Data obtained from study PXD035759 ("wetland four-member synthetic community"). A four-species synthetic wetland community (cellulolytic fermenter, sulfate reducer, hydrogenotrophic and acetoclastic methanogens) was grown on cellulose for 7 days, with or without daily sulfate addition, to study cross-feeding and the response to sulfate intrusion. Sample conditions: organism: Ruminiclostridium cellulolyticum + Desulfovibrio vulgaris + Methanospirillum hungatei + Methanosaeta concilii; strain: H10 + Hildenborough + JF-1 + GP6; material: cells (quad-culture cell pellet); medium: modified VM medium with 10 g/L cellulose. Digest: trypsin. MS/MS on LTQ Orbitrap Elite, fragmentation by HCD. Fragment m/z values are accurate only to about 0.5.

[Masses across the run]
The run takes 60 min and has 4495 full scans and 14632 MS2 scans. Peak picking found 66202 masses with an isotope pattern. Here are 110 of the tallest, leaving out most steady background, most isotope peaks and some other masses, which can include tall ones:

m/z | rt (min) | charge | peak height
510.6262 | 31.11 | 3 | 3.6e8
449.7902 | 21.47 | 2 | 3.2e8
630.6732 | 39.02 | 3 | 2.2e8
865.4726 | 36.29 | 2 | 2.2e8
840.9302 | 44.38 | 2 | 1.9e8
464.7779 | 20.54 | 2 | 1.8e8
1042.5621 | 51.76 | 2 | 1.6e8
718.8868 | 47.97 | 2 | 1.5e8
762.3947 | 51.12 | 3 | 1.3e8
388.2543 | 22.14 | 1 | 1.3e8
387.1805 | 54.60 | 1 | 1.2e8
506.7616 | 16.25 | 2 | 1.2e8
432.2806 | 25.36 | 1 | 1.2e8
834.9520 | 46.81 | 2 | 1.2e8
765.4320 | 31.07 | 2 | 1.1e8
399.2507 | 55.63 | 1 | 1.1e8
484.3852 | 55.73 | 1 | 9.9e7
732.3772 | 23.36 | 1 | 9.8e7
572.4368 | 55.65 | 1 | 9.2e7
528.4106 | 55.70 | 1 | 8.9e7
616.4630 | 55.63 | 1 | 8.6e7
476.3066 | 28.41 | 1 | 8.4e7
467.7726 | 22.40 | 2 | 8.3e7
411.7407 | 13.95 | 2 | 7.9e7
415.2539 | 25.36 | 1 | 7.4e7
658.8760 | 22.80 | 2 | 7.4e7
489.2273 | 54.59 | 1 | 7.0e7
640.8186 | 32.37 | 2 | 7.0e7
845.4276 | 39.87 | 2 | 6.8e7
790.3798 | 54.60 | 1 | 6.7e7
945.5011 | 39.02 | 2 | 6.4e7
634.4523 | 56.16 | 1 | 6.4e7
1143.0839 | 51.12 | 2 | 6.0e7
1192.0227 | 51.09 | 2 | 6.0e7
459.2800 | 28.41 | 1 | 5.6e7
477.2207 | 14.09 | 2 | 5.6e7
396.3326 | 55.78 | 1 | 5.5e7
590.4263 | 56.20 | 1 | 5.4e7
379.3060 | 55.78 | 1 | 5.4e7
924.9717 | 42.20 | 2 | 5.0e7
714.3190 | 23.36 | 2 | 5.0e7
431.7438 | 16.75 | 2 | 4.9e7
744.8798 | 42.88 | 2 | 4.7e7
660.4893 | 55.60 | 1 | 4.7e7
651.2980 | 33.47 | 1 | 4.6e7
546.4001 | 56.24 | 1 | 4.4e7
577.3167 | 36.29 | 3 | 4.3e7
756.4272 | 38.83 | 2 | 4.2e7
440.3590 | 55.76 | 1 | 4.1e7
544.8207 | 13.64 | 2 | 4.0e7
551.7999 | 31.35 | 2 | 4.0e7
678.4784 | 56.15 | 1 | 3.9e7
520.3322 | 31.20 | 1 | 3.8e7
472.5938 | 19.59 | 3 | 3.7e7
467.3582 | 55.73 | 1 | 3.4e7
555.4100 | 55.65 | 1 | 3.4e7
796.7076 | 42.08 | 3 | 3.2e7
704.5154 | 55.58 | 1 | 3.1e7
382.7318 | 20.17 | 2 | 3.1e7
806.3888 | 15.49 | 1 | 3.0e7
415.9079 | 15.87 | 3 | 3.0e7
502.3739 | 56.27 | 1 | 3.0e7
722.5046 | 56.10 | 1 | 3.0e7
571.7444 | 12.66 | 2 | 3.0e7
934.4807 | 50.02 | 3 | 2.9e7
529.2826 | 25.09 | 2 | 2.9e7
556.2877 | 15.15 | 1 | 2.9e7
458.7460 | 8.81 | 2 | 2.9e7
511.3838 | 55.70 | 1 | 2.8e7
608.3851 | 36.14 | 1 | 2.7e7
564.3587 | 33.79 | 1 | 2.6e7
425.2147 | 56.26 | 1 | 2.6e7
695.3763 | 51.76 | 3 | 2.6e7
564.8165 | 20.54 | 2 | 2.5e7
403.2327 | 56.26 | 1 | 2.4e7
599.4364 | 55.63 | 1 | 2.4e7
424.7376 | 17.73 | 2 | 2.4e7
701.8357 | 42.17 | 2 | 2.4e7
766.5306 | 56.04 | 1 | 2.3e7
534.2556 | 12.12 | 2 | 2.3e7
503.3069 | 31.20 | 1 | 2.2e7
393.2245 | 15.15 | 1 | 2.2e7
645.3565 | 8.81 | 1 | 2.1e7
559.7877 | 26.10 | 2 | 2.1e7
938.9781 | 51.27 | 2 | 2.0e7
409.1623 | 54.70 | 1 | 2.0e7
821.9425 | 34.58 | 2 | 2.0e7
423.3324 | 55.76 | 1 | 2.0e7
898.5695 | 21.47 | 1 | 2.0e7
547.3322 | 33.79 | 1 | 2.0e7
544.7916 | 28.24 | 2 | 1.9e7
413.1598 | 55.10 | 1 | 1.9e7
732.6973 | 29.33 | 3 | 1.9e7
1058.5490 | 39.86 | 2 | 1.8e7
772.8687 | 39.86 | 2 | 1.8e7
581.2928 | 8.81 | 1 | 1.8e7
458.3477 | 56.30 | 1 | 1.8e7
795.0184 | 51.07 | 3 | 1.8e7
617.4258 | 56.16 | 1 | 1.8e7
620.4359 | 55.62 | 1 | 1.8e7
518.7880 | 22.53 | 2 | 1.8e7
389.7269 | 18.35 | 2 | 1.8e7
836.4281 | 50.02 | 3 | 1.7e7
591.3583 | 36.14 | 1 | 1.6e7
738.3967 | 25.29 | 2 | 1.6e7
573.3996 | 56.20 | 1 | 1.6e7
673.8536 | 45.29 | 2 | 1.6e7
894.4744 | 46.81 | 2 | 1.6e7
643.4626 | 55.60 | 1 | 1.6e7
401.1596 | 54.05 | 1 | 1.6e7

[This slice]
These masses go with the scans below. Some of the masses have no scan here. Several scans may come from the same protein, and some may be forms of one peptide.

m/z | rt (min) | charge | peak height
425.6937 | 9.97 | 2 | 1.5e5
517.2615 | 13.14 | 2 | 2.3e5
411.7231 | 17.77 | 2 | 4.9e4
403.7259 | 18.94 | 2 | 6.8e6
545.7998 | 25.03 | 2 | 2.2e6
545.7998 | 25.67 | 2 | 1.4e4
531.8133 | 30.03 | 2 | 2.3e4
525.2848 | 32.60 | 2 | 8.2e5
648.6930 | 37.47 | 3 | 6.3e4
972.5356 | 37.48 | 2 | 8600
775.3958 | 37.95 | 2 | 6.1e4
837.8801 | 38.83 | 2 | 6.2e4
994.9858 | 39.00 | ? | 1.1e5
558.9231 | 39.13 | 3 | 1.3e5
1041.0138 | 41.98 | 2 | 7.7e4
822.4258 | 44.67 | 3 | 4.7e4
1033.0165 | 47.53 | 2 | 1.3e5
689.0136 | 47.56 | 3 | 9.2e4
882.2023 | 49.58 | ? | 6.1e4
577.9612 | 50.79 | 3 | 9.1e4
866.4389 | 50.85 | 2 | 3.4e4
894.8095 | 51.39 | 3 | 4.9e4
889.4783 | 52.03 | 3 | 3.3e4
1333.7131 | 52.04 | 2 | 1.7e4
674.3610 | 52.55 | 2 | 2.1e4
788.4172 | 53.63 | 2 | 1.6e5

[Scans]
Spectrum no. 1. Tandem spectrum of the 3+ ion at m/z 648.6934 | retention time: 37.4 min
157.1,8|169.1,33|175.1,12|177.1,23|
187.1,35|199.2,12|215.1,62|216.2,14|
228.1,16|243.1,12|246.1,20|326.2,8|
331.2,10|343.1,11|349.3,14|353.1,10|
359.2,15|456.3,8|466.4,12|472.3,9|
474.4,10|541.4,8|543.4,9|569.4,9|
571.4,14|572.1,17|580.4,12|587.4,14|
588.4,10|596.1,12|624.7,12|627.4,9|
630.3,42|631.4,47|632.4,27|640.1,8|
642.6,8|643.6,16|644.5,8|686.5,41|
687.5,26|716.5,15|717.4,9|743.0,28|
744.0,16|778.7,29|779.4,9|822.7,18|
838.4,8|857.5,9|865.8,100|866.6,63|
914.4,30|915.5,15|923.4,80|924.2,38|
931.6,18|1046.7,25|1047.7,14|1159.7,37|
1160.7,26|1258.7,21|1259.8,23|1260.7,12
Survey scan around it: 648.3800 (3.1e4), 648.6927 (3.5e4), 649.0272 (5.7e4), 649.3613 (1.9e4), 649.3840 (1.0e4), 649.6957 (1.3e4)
Best match: VDSSALLVIDSKNENIVK
ID confidence: near certain, 99%
Source protein: Large ribosomal subunit protein uL4 (rplD, B8I7Y0)
Peaks accounted for:
| m/z | ion |
|---|---|
| 246.1 | y2 +VK |
| 359.2 | y3 +I |
| 716.5 | y6 +NEN |
| 931.6 | y8 +SK |
| 466.4 | y8²⁺ |
| 1046.7 | y9 +D |
| 1159.7 | y10 +I |
| 580.4 | y10²⁺ |
| 1258.7 | y11 +V |
| 630.3 | y11²⁺ |
| 743.0 | y13²⁺ +LL |
| 778.7 | y14²⁺ +A |
| 865.8 | y16²⁺ +SS |
| 923.4 | y17²⁺ +D |
| 215.1 | b2 +VD |
| 456.3 | y4-NH3 |
| 187.1 | a2 |
| 686.5 | y12²⁺ or b7 |
| 717.4 | y6 iso1 |
| 1047.7 | y9 iso1 |
| 1160.7 | y10 iso1 |

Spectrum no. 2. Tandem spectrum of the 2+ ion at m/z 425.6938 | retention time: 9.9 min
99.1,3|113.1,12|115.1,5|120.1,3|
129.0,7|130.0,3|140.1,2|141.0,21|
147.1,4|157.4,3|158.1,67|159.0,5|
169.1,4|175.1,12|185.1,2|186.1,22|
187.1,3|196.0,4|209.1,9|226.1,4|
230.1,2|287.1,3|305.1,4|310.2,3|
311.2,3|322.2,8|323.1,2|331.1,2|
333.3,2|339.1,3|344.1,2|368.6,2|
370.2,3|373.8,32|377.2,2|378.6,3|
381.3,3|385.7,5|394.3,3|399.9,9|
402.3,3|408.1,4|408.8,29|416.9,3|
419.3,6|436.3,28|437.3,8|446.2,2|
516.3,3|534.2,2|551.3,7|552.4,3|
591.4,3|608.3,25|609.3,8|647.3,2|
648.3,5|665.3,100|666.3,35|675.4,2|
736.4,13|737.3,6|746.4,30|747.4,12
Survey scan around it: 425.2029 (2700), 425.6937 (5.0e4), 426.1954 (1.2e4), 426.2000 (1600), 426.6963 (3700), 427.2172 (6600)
Best match: NAGGDNFR
ID confidence: near certain, 99%
Source protein: Heat shock protein DnaJ domain protein (Ccel_1465, B8I1Z3)
Peaks accounted for:
| m/z | ion |
|---|---|
| 175.1 | y1 +R |
| 322.2 | y2 +F |
| 436.3 | y3 +N |
| 551.3 | y4 +D |
| 608.3 | y5 +G |
| 665.3 | y6 +G |
| 736.4 | y7 +A |
| 186.1 | b2 +NA |
| 419.3 | y3-NH3 |
| 534.2 | y4-NH3 |
| 647.3 | y6-H2O |
| 169.1 | b2-NH3 |
| 226.1 | b3-NH3 |
| 158.1 | a2 |
| 120.1 | imm. F |
| 437.3 | y3 iso1 |
| 552.4 | y4 iso1 |
| 609.3 | y5 iso1 |
| 666.3 | y6 iso1 |
| 737.3 | y7 iso1 |

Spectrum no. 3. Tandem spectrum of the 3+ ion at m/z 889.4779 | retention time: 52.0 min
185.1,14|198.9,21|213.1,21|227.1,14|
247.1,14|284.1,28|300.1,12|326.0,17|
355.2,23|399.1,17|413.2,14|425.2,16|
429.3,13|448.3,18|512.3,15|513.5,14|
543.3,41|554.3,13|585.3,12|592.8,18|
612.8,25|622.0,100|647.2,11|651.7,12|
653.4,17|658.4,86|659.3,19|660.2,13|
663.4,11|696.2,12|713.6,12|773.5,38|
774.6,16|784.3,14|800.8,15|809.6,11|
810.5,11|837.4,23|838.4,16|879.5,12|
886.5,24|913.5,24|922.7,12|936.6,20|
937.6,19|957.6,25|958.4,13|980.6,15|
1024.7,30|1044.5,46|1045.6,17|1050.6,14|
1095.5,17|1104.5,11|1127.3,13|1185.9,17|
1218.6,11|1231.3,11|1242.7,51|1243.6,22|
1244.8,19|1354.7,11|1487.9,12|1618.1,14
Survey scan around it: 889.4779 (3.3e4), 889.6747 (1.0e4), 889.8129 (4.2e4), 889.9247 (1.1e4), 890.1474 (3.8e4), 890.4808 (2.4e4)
Best match: VLAVEPEVVLMDEPTSALDPISTLK
ID confidence: near certain, 99%
Source protein: Phosphate ABC transporter, ATPase subunit (Ccel_2104, B8I416)
Peaks accounted for:
| m/z | ion |
|---|---|
| 448.3 | y4 |
| 658.4 | y6 +PI |
| 773.5 | y7 +D |
| 886.5 | y8 +L |
| 957.6 | y9 +A |
| 1044.5 | y10 +S |
| 1242.7 | y12 +PT |
| 622.0 | y12²⁺ |
| 809.6 | y15²⁺ +MDE |
| 213.1 | b2 +VL |
| 284.1 | b3 +A |
| 512.3 | b5 +VE |
| 837.4 | b8 +PEV |
| 936.6 | b9 +V |
| 543.3 | y5-H2O |
| 612.8 | y12-H2O²⁺ |
| 1354.7 | y13-NH3 |
| 1218.6 | y23-H2O²⁺ |
| 185.1 | a2 |
| 659.3 | y6 iso1 |
| 774.6 | y7 iso1 |
| 958.4 | y9 iso1 |
| 1045.6 | y10 iso1 |
| 1243.6 | y12 iso1 |

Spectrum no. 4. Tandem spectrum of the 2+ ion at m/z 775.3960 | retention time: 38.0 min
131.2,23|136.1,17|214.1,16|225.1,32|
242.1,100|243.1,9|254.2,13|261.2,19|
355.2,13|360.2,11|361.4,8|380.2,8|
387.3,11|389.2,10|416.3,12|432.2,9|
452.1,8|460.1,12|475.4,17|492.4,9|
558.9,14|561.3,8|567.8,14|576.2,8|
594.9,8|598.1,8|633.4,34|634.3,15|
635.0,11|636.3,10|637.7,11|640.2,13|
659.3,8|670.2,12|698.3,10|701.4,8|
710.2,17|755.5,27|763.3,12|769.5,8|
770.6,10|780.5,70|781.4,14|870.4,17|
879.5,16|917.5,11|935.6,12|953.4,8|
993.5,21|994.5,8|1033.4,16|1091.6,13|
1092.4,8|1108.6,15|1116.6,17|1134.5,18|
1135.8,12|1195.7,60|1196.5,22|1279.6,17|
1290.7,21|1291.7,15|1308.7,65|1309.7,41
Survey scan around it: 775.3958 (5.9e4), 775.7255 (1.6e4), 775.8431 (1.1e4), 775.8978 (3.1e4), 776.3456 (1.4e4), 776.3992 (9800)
Best match: IQLSDNVFGTDVNK
ID confidence: near certain, 99%
Source protein: Large ribosomal subunit protein uL4 (rplD, B8I7Y0)
Peaks accounted for:
| m/z | ion |
|---|---|
| 261.2 | y2 +NK |
| 360.2 | y3 +V |
| 475.4 | y4 +D |
| 576.2 | y5 +T |
| 633.4 | y6 +G |
| 780.5 | y7 +F |
| 879.5 | y8 +V |
| 993.5 | y9 +N |
| 1108.6 | y10 +D |
| 1195.7 | y11 +S |
| 1308.7 | y12 +L |
| 242.1 | b2 +IQ |
| 355.2 | b3 +L |
| 770.6 | b7 |
| 917.5 | b8 +F |
| 1091.6 | y10-NH3 |
| 1290.7 | y12-H2O |
| 225.1 | b2-NH3 |
| 634.3 | y6 iso1 |
| 781.4 | y7 iso1 |
| 994.5 | y9 iso1 |
| 1092.4 | y10-NH3 iso1 |
| 1196.5 | y11 iso1 |
| 1291.7 | y12-H2O iso1 |
| 1309.7 | y12 iso1 |

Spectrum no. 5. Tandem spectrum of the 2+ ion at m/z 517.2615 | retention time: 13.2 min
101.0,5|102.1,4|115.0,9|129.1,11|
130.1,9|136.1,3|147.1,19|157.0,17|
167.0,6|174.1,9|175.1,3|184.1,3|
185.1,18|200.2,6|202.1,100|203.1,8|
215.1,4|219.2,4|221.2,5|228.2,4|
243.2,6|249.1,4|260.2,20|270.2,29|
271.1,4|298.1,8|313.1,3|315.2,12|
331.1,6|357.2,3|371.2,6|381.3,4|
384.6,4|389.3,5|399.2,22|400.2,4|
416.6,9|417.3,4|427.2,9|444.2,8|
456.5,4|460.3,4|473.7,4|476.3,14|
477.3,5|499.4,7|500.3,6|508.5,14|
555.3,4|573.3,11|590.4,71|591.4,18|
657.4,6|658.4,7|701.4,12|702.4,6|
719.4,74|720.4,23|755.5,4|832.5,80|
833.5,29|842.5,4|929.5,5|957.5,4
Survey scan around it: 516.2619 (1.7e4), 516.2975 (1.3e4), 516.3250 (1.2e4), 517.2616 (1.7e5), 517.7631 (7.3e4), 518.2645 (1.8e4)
Best match: SNLENSELK
ID confidence: near certain, 99%
Source protein: DUF4825 domain-containing protein (Ccel_2578, B8I6R4)
Peaks accounted for:
| m/z | ion |
|---|---|
| 147.1 | y1 +K |
| 260.2 | y2 +L |
| 389.3 | y3 +E |
| 476.3 | y4 +S |
| 590.4 | y5 +N |
| 719.4 | y6 +E |
| 832.5 | y7 +L |
| 416.6 | y7²⁺ |
| 202.1 | b2 +SN |
| 315.2 | b3 +L |
| 444.2 | b4 +E |
| 129.1 | y1-H2O |
| 243.2 | y2-NH3 |
| 371.2 | y3-H2O |
| 573.3 | y5-NH3 |
| 701.4 | y6-H2O |
| 929.5 | y8-NH3 |
| 184.1 | b2-H2O |
| 185.1 | b2-NH3 |
| 298.1 | b3-NH3 |
| 427.2 | b4-NH3 |
| 174.1 | a2 |
| 508.5 | p-H2O²⁺ |
| 477.3 | y4 iso1 |
| 591.4 | y5 iso1 |
| 720.4 | y6 iso1 |
| 833.5 | y7 iso1 |

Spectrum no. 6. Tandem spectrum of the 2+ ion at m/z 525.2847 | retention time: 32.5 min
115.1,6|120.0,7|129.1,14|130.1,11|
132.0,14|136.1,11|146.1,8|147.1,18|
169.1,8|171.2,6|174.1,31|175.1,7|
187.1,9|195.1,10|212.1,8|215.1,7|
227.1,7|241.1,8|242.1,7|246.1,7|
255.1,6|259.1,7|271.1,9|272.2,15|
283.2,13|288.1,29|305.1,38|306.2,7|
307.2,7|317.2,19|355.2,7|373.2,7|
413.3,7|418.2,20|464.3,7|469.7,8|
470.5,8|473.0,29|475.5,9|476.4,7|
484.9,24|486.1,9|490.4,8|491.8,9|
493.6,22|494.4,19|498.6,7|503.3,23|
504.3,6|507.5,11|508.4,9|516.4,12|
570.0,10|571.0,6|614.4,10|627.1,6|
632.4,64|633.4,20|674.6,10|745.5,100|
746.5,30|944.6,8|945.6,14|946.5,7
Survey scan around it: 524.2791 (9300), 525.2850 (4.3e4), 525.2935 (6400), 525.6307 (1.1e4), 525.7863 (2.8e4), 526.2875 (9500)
Best match: unidentified

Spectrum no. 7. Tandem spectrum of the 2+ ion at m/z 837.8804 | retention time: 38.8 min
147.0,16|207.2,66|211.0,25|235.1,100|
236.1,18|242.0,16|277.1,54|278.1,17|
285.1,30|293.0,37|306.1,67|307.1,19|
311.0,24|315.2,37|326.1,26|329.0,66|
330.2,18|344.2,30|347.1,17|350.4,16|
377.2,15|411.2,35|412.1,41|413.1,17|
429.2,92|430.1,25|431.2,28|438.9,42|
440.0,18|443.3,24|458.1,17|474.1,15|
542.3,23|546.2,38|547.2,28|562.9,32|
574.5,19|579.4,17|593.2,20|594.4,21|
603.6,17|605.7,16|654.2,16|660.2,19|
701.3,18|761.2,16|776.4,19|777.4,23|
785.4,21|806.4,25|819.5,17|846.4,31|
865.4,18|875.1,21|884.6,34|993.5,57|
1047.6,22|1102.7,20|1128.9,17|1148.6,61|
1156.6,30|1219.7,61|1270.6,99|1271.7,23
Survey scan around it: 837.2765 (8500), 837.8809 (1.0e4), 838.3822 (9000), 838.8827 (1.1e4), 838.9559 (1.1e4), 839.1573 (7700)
Best match: SFAVNYFNGEDHFK
ID confidence: near certain, 99%
Source protein: S-layer domain protein (Ccel_3132, B8I097)
Peaks accounted for:
| m/z | ion |
|---|---|
| 147.0 | y1 +K |
| 431.2 | y3 +HF |
| 546.2 | y4 +D |
| 846.4 | y7 +NGE |
| 993.5 | y8 +F |
| 1156.6 | y9 +Y |
| 1270.6 | y10 +N |
| 235.1 | b2 +SF |
| 306.1 | b3 +A |
| 207.2 | a2 |
| 377.2 | a4 |
| 1271.7 | y10 iso1 |

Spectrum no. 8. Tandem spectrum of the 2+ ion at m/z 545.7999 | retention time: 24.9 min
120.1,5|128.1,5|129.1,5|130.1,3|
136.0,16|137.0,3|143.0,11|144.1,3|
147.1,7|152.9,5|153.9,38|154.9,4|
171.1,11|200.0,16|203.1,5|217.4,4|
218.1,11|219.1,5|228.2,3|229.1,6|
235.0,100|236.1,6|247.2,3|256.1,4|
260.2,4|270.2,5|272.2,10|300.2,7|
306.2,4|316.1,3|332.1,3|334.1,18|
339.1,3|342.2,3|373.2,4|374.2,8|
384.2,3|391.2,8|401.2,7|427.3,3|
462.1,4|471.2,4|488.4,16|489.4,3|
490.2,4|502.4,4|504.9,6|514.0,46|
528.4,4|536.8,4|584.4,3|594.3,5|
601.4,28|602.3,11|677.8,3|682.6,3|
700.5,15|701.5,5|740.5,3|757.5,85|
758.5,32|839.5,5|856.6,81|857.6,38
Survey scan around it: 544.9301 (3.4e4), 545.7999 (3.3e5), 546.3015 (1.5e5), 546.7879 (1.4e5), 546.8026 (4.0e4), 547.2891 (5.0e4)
Best match: SM[Oxidation]VGVLNNLK
ID confidence: near certain, 99%
Source protein: Large ribosomal subunit protein uL4 (rplD, B8I7Y0)
Peaks accounted for:
| m/z | ion |
|---|---|
| 147.1 | y1 +K |
| 260.2 | y2 +L |
| 374.2 | y3 +N |
| 488.4 | y4 +N |
| 601.4 | y5 +L |
| 700.5 | y6 +V |
| 757.5 | y7 +G |
| 856.6 | y8 +V |
| 502.4 | y9²⁺ +M[Oxidation] |
| 235.0 | b2 +SM[Oxidation] |
| 334.1 | b3 +V |
| 391.2 | b4 +G |
| 490.2 | b5 +V |
| 471.2 | y4-NH3 |
| 584.4 | y5-NH3 |
| 740.5 | y7-NH3 |
| 218.1 | b2-NH3 |
| 316.1 | b3-H2O |
| 373.2 | b4-H2O |
| 306.2 | a3 |
| 489.4 | y4 iso1 |
| 602.3 | y5 iso1 |
| 701.5 | y6 iso1 |
| 758.5 | y7 iso1 |
| 857.6 | y8 iso1 |

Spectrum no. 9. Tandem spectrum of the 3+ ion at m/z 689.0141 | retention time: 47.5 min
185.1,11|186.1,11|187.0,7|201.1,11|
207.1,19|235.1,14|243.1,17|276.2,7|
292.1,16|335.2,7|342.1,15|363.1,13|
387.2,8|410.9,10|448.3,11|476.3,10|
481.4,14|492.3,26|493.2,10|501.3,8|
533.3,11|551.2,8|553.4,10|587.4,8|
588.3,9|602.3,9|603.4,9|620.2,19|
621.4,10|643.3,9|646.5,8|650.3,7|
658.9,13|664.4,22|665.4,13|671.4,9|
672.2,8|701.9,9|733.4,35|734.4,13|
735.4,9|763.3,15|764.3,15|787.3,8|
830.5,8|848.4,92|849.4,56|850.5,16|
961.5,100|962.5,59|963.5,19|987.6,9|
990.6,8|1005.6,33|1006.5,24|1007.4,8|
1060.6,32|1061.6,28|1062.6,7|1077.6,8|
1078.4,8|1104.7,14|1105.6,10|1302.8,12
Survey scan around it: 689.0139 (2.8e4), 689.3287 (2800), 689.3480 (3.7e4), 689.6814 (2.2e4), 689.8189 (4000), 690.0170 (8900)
Best match: YAGALGMVGGQVIDLQSEEK
ID confidence: near certain, 99%
Source protein: Farnesyl diphosphate synthase (Ccel_1902, B8I3A7)
Peaks accounted for:
| m/z | ion |
|---|---|
| 276.2 | y2 +EK |
| 492.3 | y4 +SE |
| 620.2 | y5 +Q |
| 733.4 | y6 +L |
| 848.4 | y7 +D |
| 961.5 | y8 +I |
| 481.4 | y8²⁺ |
| 1060.6 | y9 +V |
| 1302.8 | y12 +GGQ |
| 701.9 | y13²⁺ +V |
| 235.1 | b2 +YA |
| 292.1 | b3 +G |
| 363.1 | b4 +A |
| 476.3 | b5 +L |
| 533.3 | b6 +G |
| 664.4 | b7 +M |
| 763.3 | b8 +V |
| 410.9 | b9²⁺ +G |
| 1005.6 | b11 +GQ |
| 1104.7 | b12 +V |
| 387.2 | y3-H2O |
| 602.3 | y5-H2O |
| 830.5 | y7-H2O |
| 987.6 | b11-H2O |
| 207.1 | a2 |
| 335.2 | a4 |
| 448.3 | a5 |
| 493.2 | y4 iso1 |
| 621.4 | y5 iso1 |
| 665.4 | b7 iso1 |
| 734.4 | y6 iso1 |
| 849.4 | y7 iso1 |
| 962.5 | y8 iso1 |
| 1006.5 | b11 iso1 |
| 1105.6 | b12 iso1 |

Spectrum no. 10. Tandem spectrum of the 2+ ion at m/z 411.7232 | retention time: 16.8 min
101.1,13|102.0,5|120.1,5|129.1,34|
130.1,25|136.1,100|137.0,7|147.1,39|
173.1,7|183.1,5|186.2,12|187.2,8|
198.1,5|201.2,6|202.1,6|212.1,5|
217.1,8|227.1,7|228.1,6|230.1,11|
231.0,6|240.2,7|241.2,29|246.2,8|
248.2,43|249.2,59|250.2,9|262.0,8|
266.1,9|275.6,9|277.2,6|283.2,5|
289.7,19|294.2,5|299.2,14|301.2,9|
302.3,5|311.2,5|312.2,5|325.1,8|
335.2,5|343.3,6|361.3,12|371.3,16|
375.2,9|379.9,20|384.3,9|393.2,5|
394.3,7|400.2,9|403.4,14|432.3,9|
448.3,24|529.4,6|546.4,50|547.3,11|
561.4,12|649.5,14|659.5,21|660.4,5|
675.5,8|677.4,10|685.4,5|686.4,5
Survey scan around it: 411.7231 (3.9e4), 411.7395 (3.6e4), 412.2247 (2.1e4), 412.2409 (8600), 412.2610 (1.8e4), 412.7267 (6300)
Best match: M[Oxidation]NISITK
ID confidence: near certain, 99%
Source protein: Branched-chain-amino-acid aminotransferase (Ccel_1877, B8I382)
Peaks accounted for:
| m/z | ion |
|---|---|
| 147.1 | y1 +K |
| 248.2 | y2 +T |
| 361.3 | y3 +I |
| 448.3 | y4 +S |
| 561.4 | y5 +I |
| 675.5 | y6 +N |
| 262.0 | b2 +M[Oxidation]N |
| 375.2 | b3 +I |
| 129.1 | y1-H2O |
| 343.3 | y3-H2O |
| 120.1 | a1 |

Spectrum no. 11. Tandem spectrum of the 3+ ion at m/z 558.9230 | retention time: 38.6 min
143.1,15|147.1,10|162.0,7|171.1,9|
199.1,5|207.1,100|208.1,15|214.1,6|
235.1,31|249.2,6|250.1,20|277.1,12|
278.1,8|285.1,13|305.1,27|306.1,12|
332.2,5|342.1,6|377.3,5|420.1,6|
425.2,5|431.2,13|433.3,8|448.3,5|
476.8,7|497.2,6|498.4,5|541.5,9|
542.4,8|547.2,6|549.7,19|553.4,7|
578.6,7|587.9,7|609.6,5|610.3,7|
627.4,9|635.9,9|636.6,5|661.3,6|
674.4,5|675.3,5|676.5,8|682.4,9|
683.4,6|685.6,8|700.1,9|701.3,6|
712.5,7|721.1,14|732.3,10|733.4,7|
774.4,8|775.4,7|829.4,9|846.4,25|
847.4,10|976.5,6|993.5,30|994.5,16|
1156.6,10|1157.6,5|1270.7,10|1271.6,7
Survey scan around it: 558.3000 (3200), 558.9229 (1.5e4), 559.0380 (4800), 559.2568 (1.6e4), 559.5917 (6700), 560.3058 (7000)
Same neutral mass as scan 7, in a different charge state and at about the same time. The peaks in common include that scan's b2, y1, y3, y7, y8, y9 and y10.
Best match: SFAVNYFNGEDHFK
ID confidence: near certain, 99%
Source protein: S-layer domain protein (Ccel_3132, B8I097)
Peaks accounted for:
| m/z | ion |
|---|---|
| 147.1 | y1 +K |
| 431.2 | y3 +HF |
| 675.3 | y5 +ED |
| 732.3 | y6 +G |
| 846.4 | y7 +N |
| 993.5 | y8 +F |
| 497.2 | y8²⁺ |
| 1156.6 | y9 +Y |
| 1270.7 | y10 +N |
| 635.9 | y10²⁺ |
| 685.6 | y11²⁺ +V |
| 721.1 | y12²⁺ +A |
| 235.1 | b2 +SF |
| 682.4 | b6 |
| 829.4 | b7 +F |
| 976.5 | y8-NH3 |
| 676.5 | y11-H2O²⁺ |
| 207.1 | a2 |
| 847.4 | y7 iso1 |
| 994.5 | y8 iso1 |
| 1157.6 | y9 iso1 |
| 1271.6 | y10 iso1 |

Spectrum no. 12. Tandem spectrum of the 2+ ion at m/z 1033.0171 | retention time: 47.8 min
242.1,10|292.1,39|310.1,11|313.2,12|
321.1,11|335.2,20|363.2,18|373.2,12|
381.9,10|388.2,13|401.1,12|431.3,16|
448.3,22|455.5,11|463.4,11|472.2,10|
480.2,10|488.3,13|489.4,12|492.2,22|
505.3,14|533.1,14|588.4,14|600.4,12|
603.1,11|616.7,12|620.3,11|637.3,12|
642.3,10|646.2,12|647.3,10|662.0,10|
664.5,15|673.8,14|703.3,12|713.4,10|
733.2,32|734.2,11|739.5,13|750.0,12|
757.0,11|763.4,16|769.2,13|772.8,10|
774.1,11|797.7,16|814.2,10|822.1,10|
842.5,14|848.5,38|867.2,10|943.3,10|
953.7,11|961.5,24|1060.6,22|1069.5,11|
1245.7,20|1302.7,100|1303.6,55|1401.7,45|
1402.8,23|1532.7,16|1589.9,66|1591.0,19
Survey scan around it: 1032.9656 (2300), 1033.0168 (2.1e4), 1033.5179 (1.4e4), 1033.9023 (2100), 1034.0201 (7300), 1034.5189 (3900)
Same neutral mass as scan 9, in a different charge state and at about the same time. The peaks in common include scan 9's b8, y4, y5, y6, y7, y8, y9 and y12.
Best match: YAGALGMVGGQVIDLQSEEK
ID confidence: near certain, 99%
Source protein: Farnesyl diphosphate synthase (Ccel_1902, B8I3A7)
Peaks accounted for:
| m/z | ion |
|---|---|
| 492.2 | y4 |
| 620.3 | y5 +Q |
| 733.2 | y6 +L |
| 848.5 | y7 +D |
| 961.5 | y8 +I |
| 1060.6 | y9 +V |
| 1245.7 | y11 +GQ |
| 1302.7 | y12 +G |
| 1401.7 | y13 +V |
| 1532.7 | y14 +M |
| 1589.9 | y15 +G |
| 292.1 | b3 +YAG |
| 363.2 | b4 +A |
| 533.1 | b6 +LG |
| 664.5 | b7 +M |
| 763.4 | b8 +V |
| 388.2 | y3-NH3 |
| 646.2 | b7-H2O |
| 335.2 | a4 |
| 448.3 | a5 |
| 505.3 | a6 |
| 734.2 | y6 iso1 |
| 1303.6 | y12 iso1 |
| 1402.8 | y13 iso1 |
| 1591.0 | y15 iso1 |

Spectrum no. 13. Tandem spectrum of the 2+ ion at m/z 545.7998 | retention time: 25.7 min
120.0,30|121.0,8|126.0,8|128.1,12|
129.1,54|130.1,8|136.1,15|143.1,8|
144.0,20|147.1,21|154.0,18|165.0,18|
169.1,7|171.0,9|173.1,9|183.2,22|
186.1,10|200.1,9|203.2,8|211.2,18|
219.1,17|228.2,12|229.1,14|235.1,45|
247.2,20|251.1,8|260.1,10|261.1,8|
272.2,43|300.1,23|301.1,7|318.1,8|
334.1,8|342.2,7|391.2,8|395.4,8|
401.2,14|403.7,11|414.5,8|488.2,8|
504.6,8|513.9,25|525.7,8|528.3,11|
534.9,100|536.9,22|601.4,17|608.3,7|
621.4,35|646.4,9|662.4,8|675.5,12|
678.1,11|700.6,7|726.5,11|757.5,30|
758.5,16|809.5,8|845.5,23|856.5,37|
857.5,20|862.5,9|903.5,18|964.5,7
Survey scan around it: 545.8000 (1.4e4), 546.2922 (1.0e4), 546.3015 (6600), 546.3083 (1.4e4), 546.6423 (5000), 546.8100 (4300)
The same precursor as scan 8. Shared peaks include scan 8's b4, y1, y2, y4, y5, y6, y7 and y8.
Best match: SM[Oxidation]VGVLNNLK
ID confidence: near certain, 99%
Source protein: Large ribosomal subunit protein uL4 (rplD, B8I7Y0)
Peaks accounted for:
| m/z | ion |
|---|---|
| 147.1 | y1 +K |
| 260.1 | y2 +L |
| 488.2 | y4 +NN |
| 601.4 | y5 +L |
| 700.6 | y6 +V |
| 757.5 | y7 +G |
| 856.5 | y8 +V |
| 235.1 | b2 +SM[Oxidation] |
| 334.1 | b3 +V |
| 391.2 | b4 +G |
| 129.1 | y1-H2O |
| 536.9 | p-H2O²⁺ |
| 758.5 | y7 iso1 |
| 857.5 | y8 iso1 |

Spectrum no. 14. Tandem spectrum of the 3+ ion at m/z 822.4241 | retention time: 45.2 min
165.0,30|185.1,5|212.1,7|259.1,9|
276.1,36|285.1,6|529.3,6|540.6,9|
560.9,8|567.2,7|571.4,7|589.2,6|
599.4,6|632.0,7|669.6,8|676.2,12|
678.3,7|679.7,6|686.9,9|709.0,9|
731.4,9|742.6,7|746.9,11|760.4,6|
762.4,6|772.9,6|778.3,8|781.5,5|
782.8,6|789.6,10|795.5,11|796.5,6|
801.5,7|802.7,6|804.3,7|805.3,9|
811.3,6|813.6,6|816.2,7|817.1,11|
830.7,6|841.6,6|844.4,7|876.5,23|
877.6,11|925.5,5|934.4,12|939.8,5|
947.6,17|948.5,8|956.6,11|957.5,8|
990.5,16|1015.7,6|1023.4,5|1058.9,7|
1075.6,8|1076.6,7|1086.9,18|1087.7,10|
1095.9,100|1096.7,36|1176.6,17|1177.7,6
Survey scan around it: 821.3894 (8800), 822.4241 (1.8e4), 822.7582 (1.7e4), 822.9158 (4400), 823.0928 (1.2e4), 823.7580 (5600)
Best match: M[Oxidation]QPLIDKYNGLTQASLDTELAK
ID confidence: very likely, 90%
Source protein: S-layer domain protein (Ccel_3132, B8I097)
Peaks accounted for:
| m/z | ion |
|---|---|
| 789.6 | y7 |
| 876.5 | y8 +S |
| 947.6 | y9 +A |
| 1075.6 | y10 +Q |
| 934.4 | y17²⁺ |
| 990.5 | y18²⁺ +I |
| 1095.9 | y20²⁺ +PL |
| 276.1 | b2 +M[Oxidation]Q |
| 599.4 | b5 +PLI |
| 795.5 | b14²⁺ |
| 259.1 | b2-NH3 |
| 686.9 | b12-H2O²⁺ |
| 571.4 | a5 |
| 1176.6 | b10 or y11 |
| 877.6 | y8 iso1 |
| 948.5 | y9 iso1 |
| 1076.6 | y10 iso1 |

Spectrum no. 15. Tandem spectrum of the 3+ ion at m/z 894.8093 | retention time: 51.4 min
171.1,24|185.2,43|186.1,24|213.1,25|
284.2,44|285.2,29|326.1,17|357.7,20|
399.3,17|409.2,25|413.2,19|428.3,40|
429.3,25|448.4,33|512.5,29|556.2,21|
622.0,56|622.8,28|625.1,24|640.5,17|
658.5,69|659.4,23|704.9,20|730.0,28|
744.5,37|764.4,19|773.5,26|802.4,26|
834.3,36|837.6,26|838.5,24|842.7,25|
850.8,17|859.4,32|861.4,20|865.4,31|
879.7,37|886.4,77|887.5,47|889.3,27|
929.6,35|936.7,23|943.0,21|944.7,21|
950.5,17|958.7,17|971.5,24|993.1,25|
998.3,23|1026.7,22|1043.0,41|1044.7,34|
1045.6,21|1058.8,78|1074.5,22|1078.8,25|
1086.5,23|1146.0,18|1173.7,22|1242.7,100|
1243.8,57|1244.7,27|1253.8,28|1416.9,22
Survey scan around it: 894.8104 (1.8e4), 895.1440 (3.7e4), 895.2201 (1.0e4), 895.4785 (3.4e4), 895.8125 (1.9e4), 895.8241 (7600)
Compared with scan 3, the neutral mass is about 15.99 Da heavier. Shared peaks include scan 3's b9, y4, y6, y7, y8, y10, y12 and y12²⁺.
Best match: VLAVEPEVVLM[Oxidation]DEPTSALDPISTLK
ID confidence: near certain, 99%
Source protein: Phosphate ABC transporter, ATPase subunit (Ccel_2104, B8I416)
Peaks accounted for:
| m/z | ion |
|---|---|
| 448.4 | y4 |
| 658.5 | y6 +PI |
| 773.5 | y7 +D |
| 886.4 | y8 +L |
| 1044.7 | y10 +SA |
| 1242.7 | y12 +PT |
| 622.0 | y12²⁺ |
| 1086.5 | y20²⁺ |
| 213.1 | b2 +VL |
| 284.2 | b3 +A |
| 512.5 | b5 +VE |
| 837.6 | b8 +PEV |
| 936.7 | b9 +V |
| 640.5 | y6-H2O |
| 1026.7 | y10-H2O |
| 185.2 | a2 |
| 659.4 | y6 iso1 |
| 887.5 | y8 iso1 |
| 1045.6 | y10 iso1 |
| 1243.8 | y12 iso1 |

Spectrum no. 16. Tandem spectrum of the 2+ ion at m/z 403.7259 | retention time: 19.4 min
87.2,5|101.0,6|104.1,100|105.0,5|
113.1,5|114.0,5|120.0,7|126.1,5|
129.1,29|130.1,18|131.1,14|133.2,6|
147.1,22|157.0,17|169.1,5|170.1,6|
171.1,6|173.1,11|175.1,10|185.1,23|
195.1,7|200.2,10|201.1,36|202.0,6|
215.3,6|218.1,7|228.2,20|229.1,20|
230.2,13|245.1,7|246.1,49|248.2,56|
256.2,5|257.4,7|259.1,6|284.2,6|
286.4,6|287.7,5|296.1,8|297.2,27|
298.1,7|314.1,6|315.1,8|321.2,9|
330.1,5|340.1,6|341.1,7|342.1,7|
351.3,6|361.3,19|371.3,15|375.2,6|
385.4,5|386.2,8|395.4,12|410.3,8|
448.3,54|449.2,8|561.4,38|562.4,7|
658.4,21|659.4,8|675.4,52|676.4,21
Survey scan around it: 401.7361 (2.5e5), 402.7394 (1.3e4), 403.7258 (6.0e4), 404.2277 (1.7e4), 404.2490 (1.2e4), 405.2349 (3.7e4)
Against scan 10, this peptide measures about 15.99 Da lighter. Recurring here: scan 10's y1, y2, y3, y4, y5 and y6. Shifted by that mass: scan 10's b2 to 246.1.
Best match: MNISITK
ID confidence: near certain, 99%
Source protein: Branched-chain-amino-acid aminotransferase (Ccel_1877, B8I382)
Peaks accounted for:
| m/z | ion |
|---|---|
| 147.1 | y1 +K |
| 248.2 | y2 +T |
| 361.3 | y3 +I |
| 448.3 | y4 +S |
| 561.4 | y5 +I |
| 675.4 | y6 +N |
| 246.1 | b2 +MN |
| 129.1 | y1-H2O |
| 658.4 | y6-NH3 |
| 228.2 | b2-H2O |
| 229.1 | b2-NH3 |
| 341.1 | b3-H2O |
| 342.1 | b3-NH3 |
| 218.1 | a2 |
| 449.2 | y4 iso1 |
| 562.4 | y5 iso1 |
| 659.4 | y6-NH3 iso1 |
| 676.4 | y6 iso1 |

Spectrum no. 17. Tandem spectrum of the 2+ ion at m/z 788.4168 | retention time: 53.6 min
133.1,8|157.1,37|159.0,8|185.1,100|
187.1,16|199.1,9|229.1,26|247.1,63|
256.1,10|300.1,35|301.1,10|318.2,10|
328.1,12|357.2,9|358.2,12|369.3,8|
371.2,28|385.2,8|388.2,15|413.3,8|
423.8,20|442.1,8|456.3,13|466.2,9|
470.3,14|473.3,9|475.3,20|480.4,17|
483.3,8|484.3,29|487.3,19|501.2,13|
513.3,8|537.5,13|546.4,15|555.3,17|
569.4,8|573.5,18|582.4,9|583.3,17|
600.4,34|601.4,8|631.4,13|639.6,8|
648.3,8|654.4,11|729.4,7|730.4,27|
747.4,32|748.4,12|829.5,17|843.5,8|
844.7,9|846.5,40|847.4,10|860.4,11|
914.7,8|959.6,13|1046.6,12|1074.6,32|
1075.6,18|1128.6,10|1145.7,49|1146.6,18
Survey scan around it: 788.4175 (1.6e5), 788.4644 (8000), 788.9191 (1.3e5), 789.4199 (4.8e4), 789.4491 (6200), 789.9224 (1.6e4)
Best match: VSGNEIFVLDALALD
ID confidence: near certain, 99%
Source protein: Large ribosomal subunit protein uL4 (rplD, B8I7Y0)
Peaks accounted for:
| m/z | ion |
|---|---|
| 247.1 | y2 +LD |
| 318.2 | y3 +A |
| 730.4 | y7 |
| 829.5 | y8 +V |
| 187.1 | b2 +VS |
| 358.2 | b4 +GN |
| 487.3 | b5 +E |
| 600.4 | b6 +I |
| 747.4 | b7 +F |
| 846.5 | b8 +V |
| 959.6 | b9 +L |
| 1074.6 | b10 +D |
| 1145.7 | b11 +A |
| 229.1 | y2-H2O |
| 413.3 | y4-H2O |
| 484.3 | y5-H2O |
| 470.3 | b5-NH3 |
| 582.4 | b6-H2O |
| 583.3 | b6-NH3 |
| 729.4 | b7-H2O |
| 1128.6 | b11-NH3 |
| 159.0 | a2 |
| 1046.6 | a10 |
| 601.4 | b6 iso1 |
| 748.4 | b7 iso1 |
| 847.4 | b8 iso1 |
| 1075.6 | b10 iso1 |
| 1146.6 | b11 iso1 |

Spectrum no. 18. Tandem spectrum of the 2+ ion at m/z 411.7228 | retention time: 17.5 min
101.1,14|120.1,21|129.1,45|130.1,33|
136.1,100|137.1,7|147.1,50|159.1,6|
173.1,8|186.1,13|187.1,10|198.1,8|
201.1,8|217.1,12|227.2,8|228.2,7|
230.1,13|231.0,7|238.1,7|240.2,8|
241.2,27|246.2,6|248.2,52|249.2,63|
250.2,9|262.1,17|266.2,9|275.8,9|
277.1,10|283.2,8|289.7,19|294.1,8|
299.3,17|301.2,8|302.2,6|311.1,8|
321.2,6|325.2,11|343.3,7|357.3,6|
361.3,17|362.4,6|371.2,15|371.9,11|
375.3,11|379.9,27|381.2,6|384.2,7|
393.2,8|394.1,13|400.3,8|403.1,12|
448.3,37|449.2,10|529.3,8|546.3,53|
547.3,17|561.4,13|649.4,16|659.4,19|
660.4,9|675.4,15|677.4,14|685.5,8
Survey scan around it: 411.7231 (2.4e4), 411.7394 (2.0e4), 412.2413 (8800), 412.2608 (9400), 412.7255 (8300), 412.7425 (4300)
The same precursor as scan 10. The peaks in common include scan 10's b2, b3, y1, y2, y3, y4, y5 and y6.
Best match: M[Oxidation]NISITK
ID confidence: near certain, 99%
Source protein: Branched-chain-amino-acid aminotransferase (Ccel_1877, B8I382)
Peaks accounted for:
| m/z | ion |
|---|---|
| 147.1 | y1 +K |
| 248.2 | y2 +T |
| 361.3 | y3 +I |
| 448.3 | y4 +S |
| 561.4 | y5 +I |
| 675.4 | y6 +N |
| 262.1 | b2 +M[Oxidation]N |
| 375.3 | b3 +I |
| 129.1 | y1-H2O |
| 343.3 | y3-H2O |
| 120.1 | a1 |
| 449.2 | y4 iso1 |

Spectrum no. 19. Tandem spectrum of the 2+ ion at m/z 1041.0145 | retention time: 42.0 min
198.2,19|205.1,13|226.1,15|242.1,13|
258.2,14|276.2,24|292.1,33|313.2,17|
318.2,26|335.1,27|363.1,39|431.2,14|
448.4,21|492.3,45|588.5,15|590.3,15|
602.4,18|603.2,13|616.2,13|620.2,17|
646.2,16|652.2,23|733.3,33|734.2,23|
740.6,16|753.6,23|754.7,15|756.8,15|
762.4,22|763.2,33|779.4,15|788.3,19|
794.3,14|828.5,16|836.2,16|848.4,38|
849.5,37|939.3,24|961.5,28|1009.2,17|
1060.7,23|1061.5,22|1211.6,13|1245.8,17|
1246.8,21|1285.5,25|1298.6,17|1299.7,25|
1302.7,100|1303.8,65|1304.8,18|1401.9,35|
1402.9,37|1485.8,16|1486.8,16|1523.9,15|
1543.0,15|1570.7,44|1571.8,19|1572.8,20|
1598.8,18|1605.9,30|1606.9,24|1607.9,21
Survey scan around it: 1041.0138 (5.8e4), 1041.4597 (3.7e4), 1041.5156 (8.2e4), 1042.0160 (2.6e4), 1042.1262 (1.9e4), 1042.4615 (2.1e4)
Compared with scan 9, this peptide measures about 15.99 Da heavier. The peaks in common include scan 9's y2, y4, y5, y6, y7, y8, y9 and y12. Moved by the same mass: that scan's b8 to 779.4.
Best match: YAGALGM[Oxidation]VGGQVIDLQSEEK
ID confidence: near certain, 99%
Source protein: Farnesyl diphosphate synthase (Ccel_1902, B8I3A7)
Peaks accounted for:
| m/z | ion |
|---|---|
| 276.2 | y2 +EK |
| 492.3 | y4 +SE |
| 620.2 | y5 +Q |
| 733.3 | y6 +L |
| 848.4 | y7 +D |
| 961.5 | y8 +I |
| 1060.7 | y9 +V |
| 1245.8 | y11 +GQ |
| 1302.7 | y12 +G |
| 1401.9 | y13 +V |
| 1605.9 | y15 +GM[Oxidation] |
| 292.1 | b3 +YAG |
| 363.1 | b4 +A |
| 779.4 | b8 |
| 836.2 | b9 +G |
| 258.2 | y2-H2O |
| 335.1 | a4 |
| 448.4 | a5 |
| 652.2 | a7 or y12²⁺ |
| 1303.8 | y12 iso1 |
| 1402.9 | y13 iso1 |
| 1606.9 | y15 iso1 |

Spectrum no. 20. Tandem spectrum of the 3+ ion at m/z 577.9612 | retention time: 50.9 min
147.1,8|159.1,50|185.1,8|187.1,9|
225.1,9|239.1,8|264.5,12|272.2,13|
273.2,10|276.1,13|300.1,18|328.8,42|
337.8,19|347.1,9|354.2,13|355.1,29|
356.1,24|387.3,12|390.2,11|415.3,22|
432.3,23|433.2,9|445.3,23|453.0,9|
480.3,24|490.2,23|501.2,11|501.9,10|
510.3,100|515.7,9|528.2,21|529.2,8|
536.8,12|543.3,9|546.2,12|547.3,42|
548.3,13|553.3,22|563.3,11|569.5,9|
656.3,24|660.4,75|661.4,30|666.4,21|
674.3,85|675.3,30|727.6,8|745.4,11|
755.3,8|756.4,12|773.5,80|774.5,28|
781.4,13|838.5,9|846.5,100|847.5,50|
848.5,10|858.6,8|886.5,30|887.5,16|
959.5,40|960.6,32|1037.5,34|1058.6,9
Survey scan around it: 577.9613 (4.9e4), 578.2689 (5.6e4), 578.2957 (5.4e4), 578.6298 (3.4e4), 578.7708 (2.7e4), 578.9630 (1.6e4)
Best match: HSGYTQVLWLDGVEK
ID confidence: near certain, 99%
Source protein: Branched-chain-amino-acid aminotransferase (Ccel_1877, B8I382)
Peaks accounted for:
| m/z | ion |
|---|---|
| 147.1 | y1 +K |
| 276.1 | y2 +E |
| 432.3 | y4 +GV |
| 547.3 | y5 +D |
| 660.4 | y6 +L |
| 846.5 | y7 +W |
| 959.5 | y8 +L |
| 480.3 | y8²⁺ |
| 1058.6 | y9 +V |
| 225.1 | b2 +HS |
| 445.3 | b4 +GY |
| 546.2 | b5 +T |
| 674.3 | b6 +Q |
| 337.8 | b6²⁺ |
| 773.5 | b7 +V |
| 387.3 | b7²⁺ |
| 886.5 | b8 +L |
| 536.8 | b9²⁺ +W |
| 656.3 | b6-H2O |
| 755.3 | b7-H2O |
| 858.6 | a8 |
| 159.1 | imm. W |
| 433.2 | y4 iso1 |
| 548.3 | y5 iso1 |
| 661.4 | y6 iso1 |
| 675.3 | b6 iso1 |
| 774.5 | b7 iso1 |
| 847.5 | y7 iso1 |
| 887.5 | b8 iso1 |

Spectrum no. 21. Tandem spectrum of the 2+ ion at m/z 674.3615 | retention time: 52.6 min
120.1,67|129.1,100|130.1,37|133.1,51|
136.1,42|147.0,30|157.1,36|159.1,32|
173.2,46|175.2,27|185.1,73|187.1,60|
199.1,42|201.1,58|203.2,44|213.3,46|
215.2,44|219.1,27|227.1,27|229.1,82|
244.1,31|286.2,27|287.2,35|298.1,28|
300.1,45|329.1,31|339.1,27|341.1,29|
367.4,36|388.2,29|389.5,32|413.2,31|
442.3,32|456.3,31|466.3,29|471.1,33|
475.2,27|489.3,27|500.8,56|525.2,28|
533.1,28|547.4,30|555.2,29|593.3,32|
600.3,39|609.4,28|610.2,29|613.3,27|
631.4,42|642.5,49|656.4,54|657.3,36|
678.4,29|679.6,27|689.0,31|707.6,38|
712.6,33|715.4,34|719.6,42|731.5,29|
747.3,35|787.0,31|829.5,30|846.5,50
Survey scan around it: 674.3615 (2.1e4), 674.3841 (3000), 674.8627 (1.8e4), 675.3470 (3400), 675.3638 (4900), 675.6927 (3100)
Compared with scan 17, the neutral mass is about 228.11 Da lighter. The peaks in common include scan 17's b2, b6, b7 and b8.
Best match: VSGNEIFVLDALA
ID confidence: very likely, 85%
Close rivals: anything else (long shot, 15%)
Source protein: Large ribosomal subunit protein uL4 (rplD, B8I7Y0)
Peaks accounted for:
| m/z | ion |
|---|---|
| 203.2 | y2 +LA |
| 187.1 | b2 +VS |
| 244.1 | b3 +G |
| 600.3 | b6 +NEI |
| 747.3 | b7 +F |
| 846.5 | b8 +V |
| 185.1 | y2-H2O |
| 341.1 | b4-NH3 |
| 829.5 | b8-NH3 |
| 159.1 | a2 |
| 120.1 | imm. F |

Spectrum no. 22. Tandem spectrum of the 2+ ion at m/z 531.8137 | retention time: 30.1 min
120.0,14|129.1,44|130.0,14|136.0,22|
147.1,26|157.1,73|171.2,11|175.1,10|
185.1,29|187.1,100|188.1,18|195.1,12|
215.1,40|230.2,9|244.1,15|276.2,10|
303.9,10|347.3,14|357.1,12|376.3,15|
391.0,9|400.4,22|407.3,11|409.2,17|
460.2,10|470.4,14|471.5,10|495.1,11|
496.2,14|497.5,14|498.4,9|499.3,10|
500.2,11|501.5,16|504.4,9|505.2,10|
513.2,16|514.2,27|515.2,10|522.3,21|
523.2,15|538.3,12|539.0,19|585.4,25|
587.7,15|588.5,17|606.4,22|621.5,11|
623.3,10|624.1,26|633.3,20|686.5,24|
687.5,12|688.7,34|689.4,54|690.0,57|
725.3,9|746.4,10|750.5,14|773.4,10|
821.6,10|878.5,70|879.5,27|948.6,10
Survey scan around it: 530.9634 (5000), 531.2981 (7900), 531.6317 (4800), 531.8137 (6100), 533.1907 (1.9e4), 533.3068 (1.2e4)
Best match: ALGAEVIYVK
ID confidence: near certain, 99%
Source protein: Beta-ketoacyl synthase (Ccel_0862, B8I8K1)
Peaks accounted for:
| m/z | ion |
|---|---|
| 147.1 | y1 +K |
| 409.2 | y3 +YV |
| 522.3 | y4 +I |
| 621.5 | y5 +V |
| 750.5 | y6 +E |
| 821.6 | y7 +A |
| 878.5 | y8 +G |
| 185.1 | b2 +AL |
| 129.1 | y1-H2O |
| 157.1 | a2 |
| 136.0 | imm. Y |
| 879.5 | y8 iso1 |

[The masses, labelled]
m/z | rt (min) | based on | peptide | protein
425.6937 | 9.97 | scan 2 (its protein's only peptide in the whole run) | NAGGDNFR | Heat shock protein DnaJ domain protein (B8I1Z3) (rests on one peptide)
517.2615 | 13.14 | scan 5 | SNLENSELK | DUF4825 domain-containing protein (B8I6R4)
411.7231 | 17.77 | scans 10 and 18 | M[Oxidation]NISITK | Branched-chain-amino-acid aminotransferase (B8I382)
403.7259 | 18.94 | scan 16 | MNISITK | Branched-chain-amino-acid aminotransferase (B8I382)
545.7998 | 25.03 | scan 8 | SM[Oxidation]VGVLNNLK | rplD
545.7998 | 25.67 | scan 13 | SM[Oxidation]VGVLNNLK | rplD
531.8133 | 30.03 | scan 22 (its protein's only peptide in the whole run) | ALGAEVIYVK | Beta-ketoacyl synthase (B8I8K1) (rests on one peptide)
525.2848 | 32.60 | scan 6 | not assigned | -
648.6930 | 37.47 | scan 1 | VDSSALLVIDSKNENIVK | rplD
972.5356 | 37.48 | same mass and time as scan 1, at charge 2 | VDSSALLVIDSKNENIVK | rplD
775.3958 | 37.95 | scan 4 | IQLSDNVFGTDVNK | rplD
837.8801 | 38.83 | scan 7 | SFAVNYFNGEDHFK | S-layer domain protein (B8I097)
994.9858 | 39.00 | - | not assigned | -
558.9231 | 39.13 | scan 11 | SFAVNYFNGEDHFK | S-layer domain protein (B8I097)
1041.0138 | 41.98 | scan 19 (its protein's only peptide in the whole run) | YAGALGM[Oxidation]VGGQVIDLQSEEK | Farnesyl diphosphate synthase (B8I3A7) (rests on one peptide)
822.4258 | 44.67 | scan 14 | M[Oxidation]QPLIDKYNGLTQASLDTELAK | S-layer domain protein (B8I097)
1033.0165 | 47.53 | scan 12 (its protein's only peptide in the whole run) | YAGALGMVGGQVIDLQSEEK | Farnesyl diphosphate synthase (B8I3A7) (rests on one peptide)
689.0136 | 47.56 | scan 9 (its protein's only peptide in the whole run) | YAGALGMVGGQVIDLQSEEK | Farnesyl diphosphate synthase (B8I3A7) (rests on one peptide)
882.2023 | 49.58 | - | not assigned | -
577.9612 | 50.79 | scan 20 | HSGYTQVLWLDGVEK | Branched-chain-amino-acid aminotransferase (B8I382)
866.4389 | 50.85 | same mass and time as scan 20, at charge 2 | HSGYTQVLWLDGVEK | Branched-chain-amino-acid aminotransferase (B8I382)
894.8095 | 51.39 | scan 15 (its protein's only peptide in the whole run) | VLAVEPEVVLM[Oxidation]DEPTSALDPISTLK | Phosphate ABC transporter, ATPase subunit (B8I416) (rests on one peptide)
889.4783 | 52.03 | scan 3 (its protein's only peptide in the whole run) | VLAVEPEVVLMDEPTSALDPISTLK | Phosphate ABC transporter, ATPase subunit (B8I416) (rests on one peptide)
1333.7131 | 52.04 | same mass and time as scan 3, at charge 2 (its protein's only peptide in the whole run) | VLAVEPEVVLMDEPTSALDPISTLK | Phosphate ABC transporter, ATPase subunit (B8I416) (rests on one peptide)
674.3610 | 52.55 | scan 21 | VSGNEIFVLDALA | rplD
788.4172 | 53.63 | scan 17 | VSGNEIFVLDALALD | rplD

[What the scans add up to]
- Scans 1, 4, 8, 13, 17 and 21: 5 peptides of Large ribosomal subunit protein uL4 (rplD, B8I7Y0). These scans cover residues 17-30, 118-132 and 138-165 of its 207 residues.
- Scans 7, 11 and 14: 2 peptides of S-layer domain protein (Ccel_3132, B8I097). These scans cover residues 39-60 and 330-343 of its 478 residues.
- Scans 10, 16, 18 and 20: 2 peptides of Branched-chain-amino-acid aminotransferase (Ccel_1877, B8I382). These scans cover residues 3-9 and 213-227 of its 356 residues.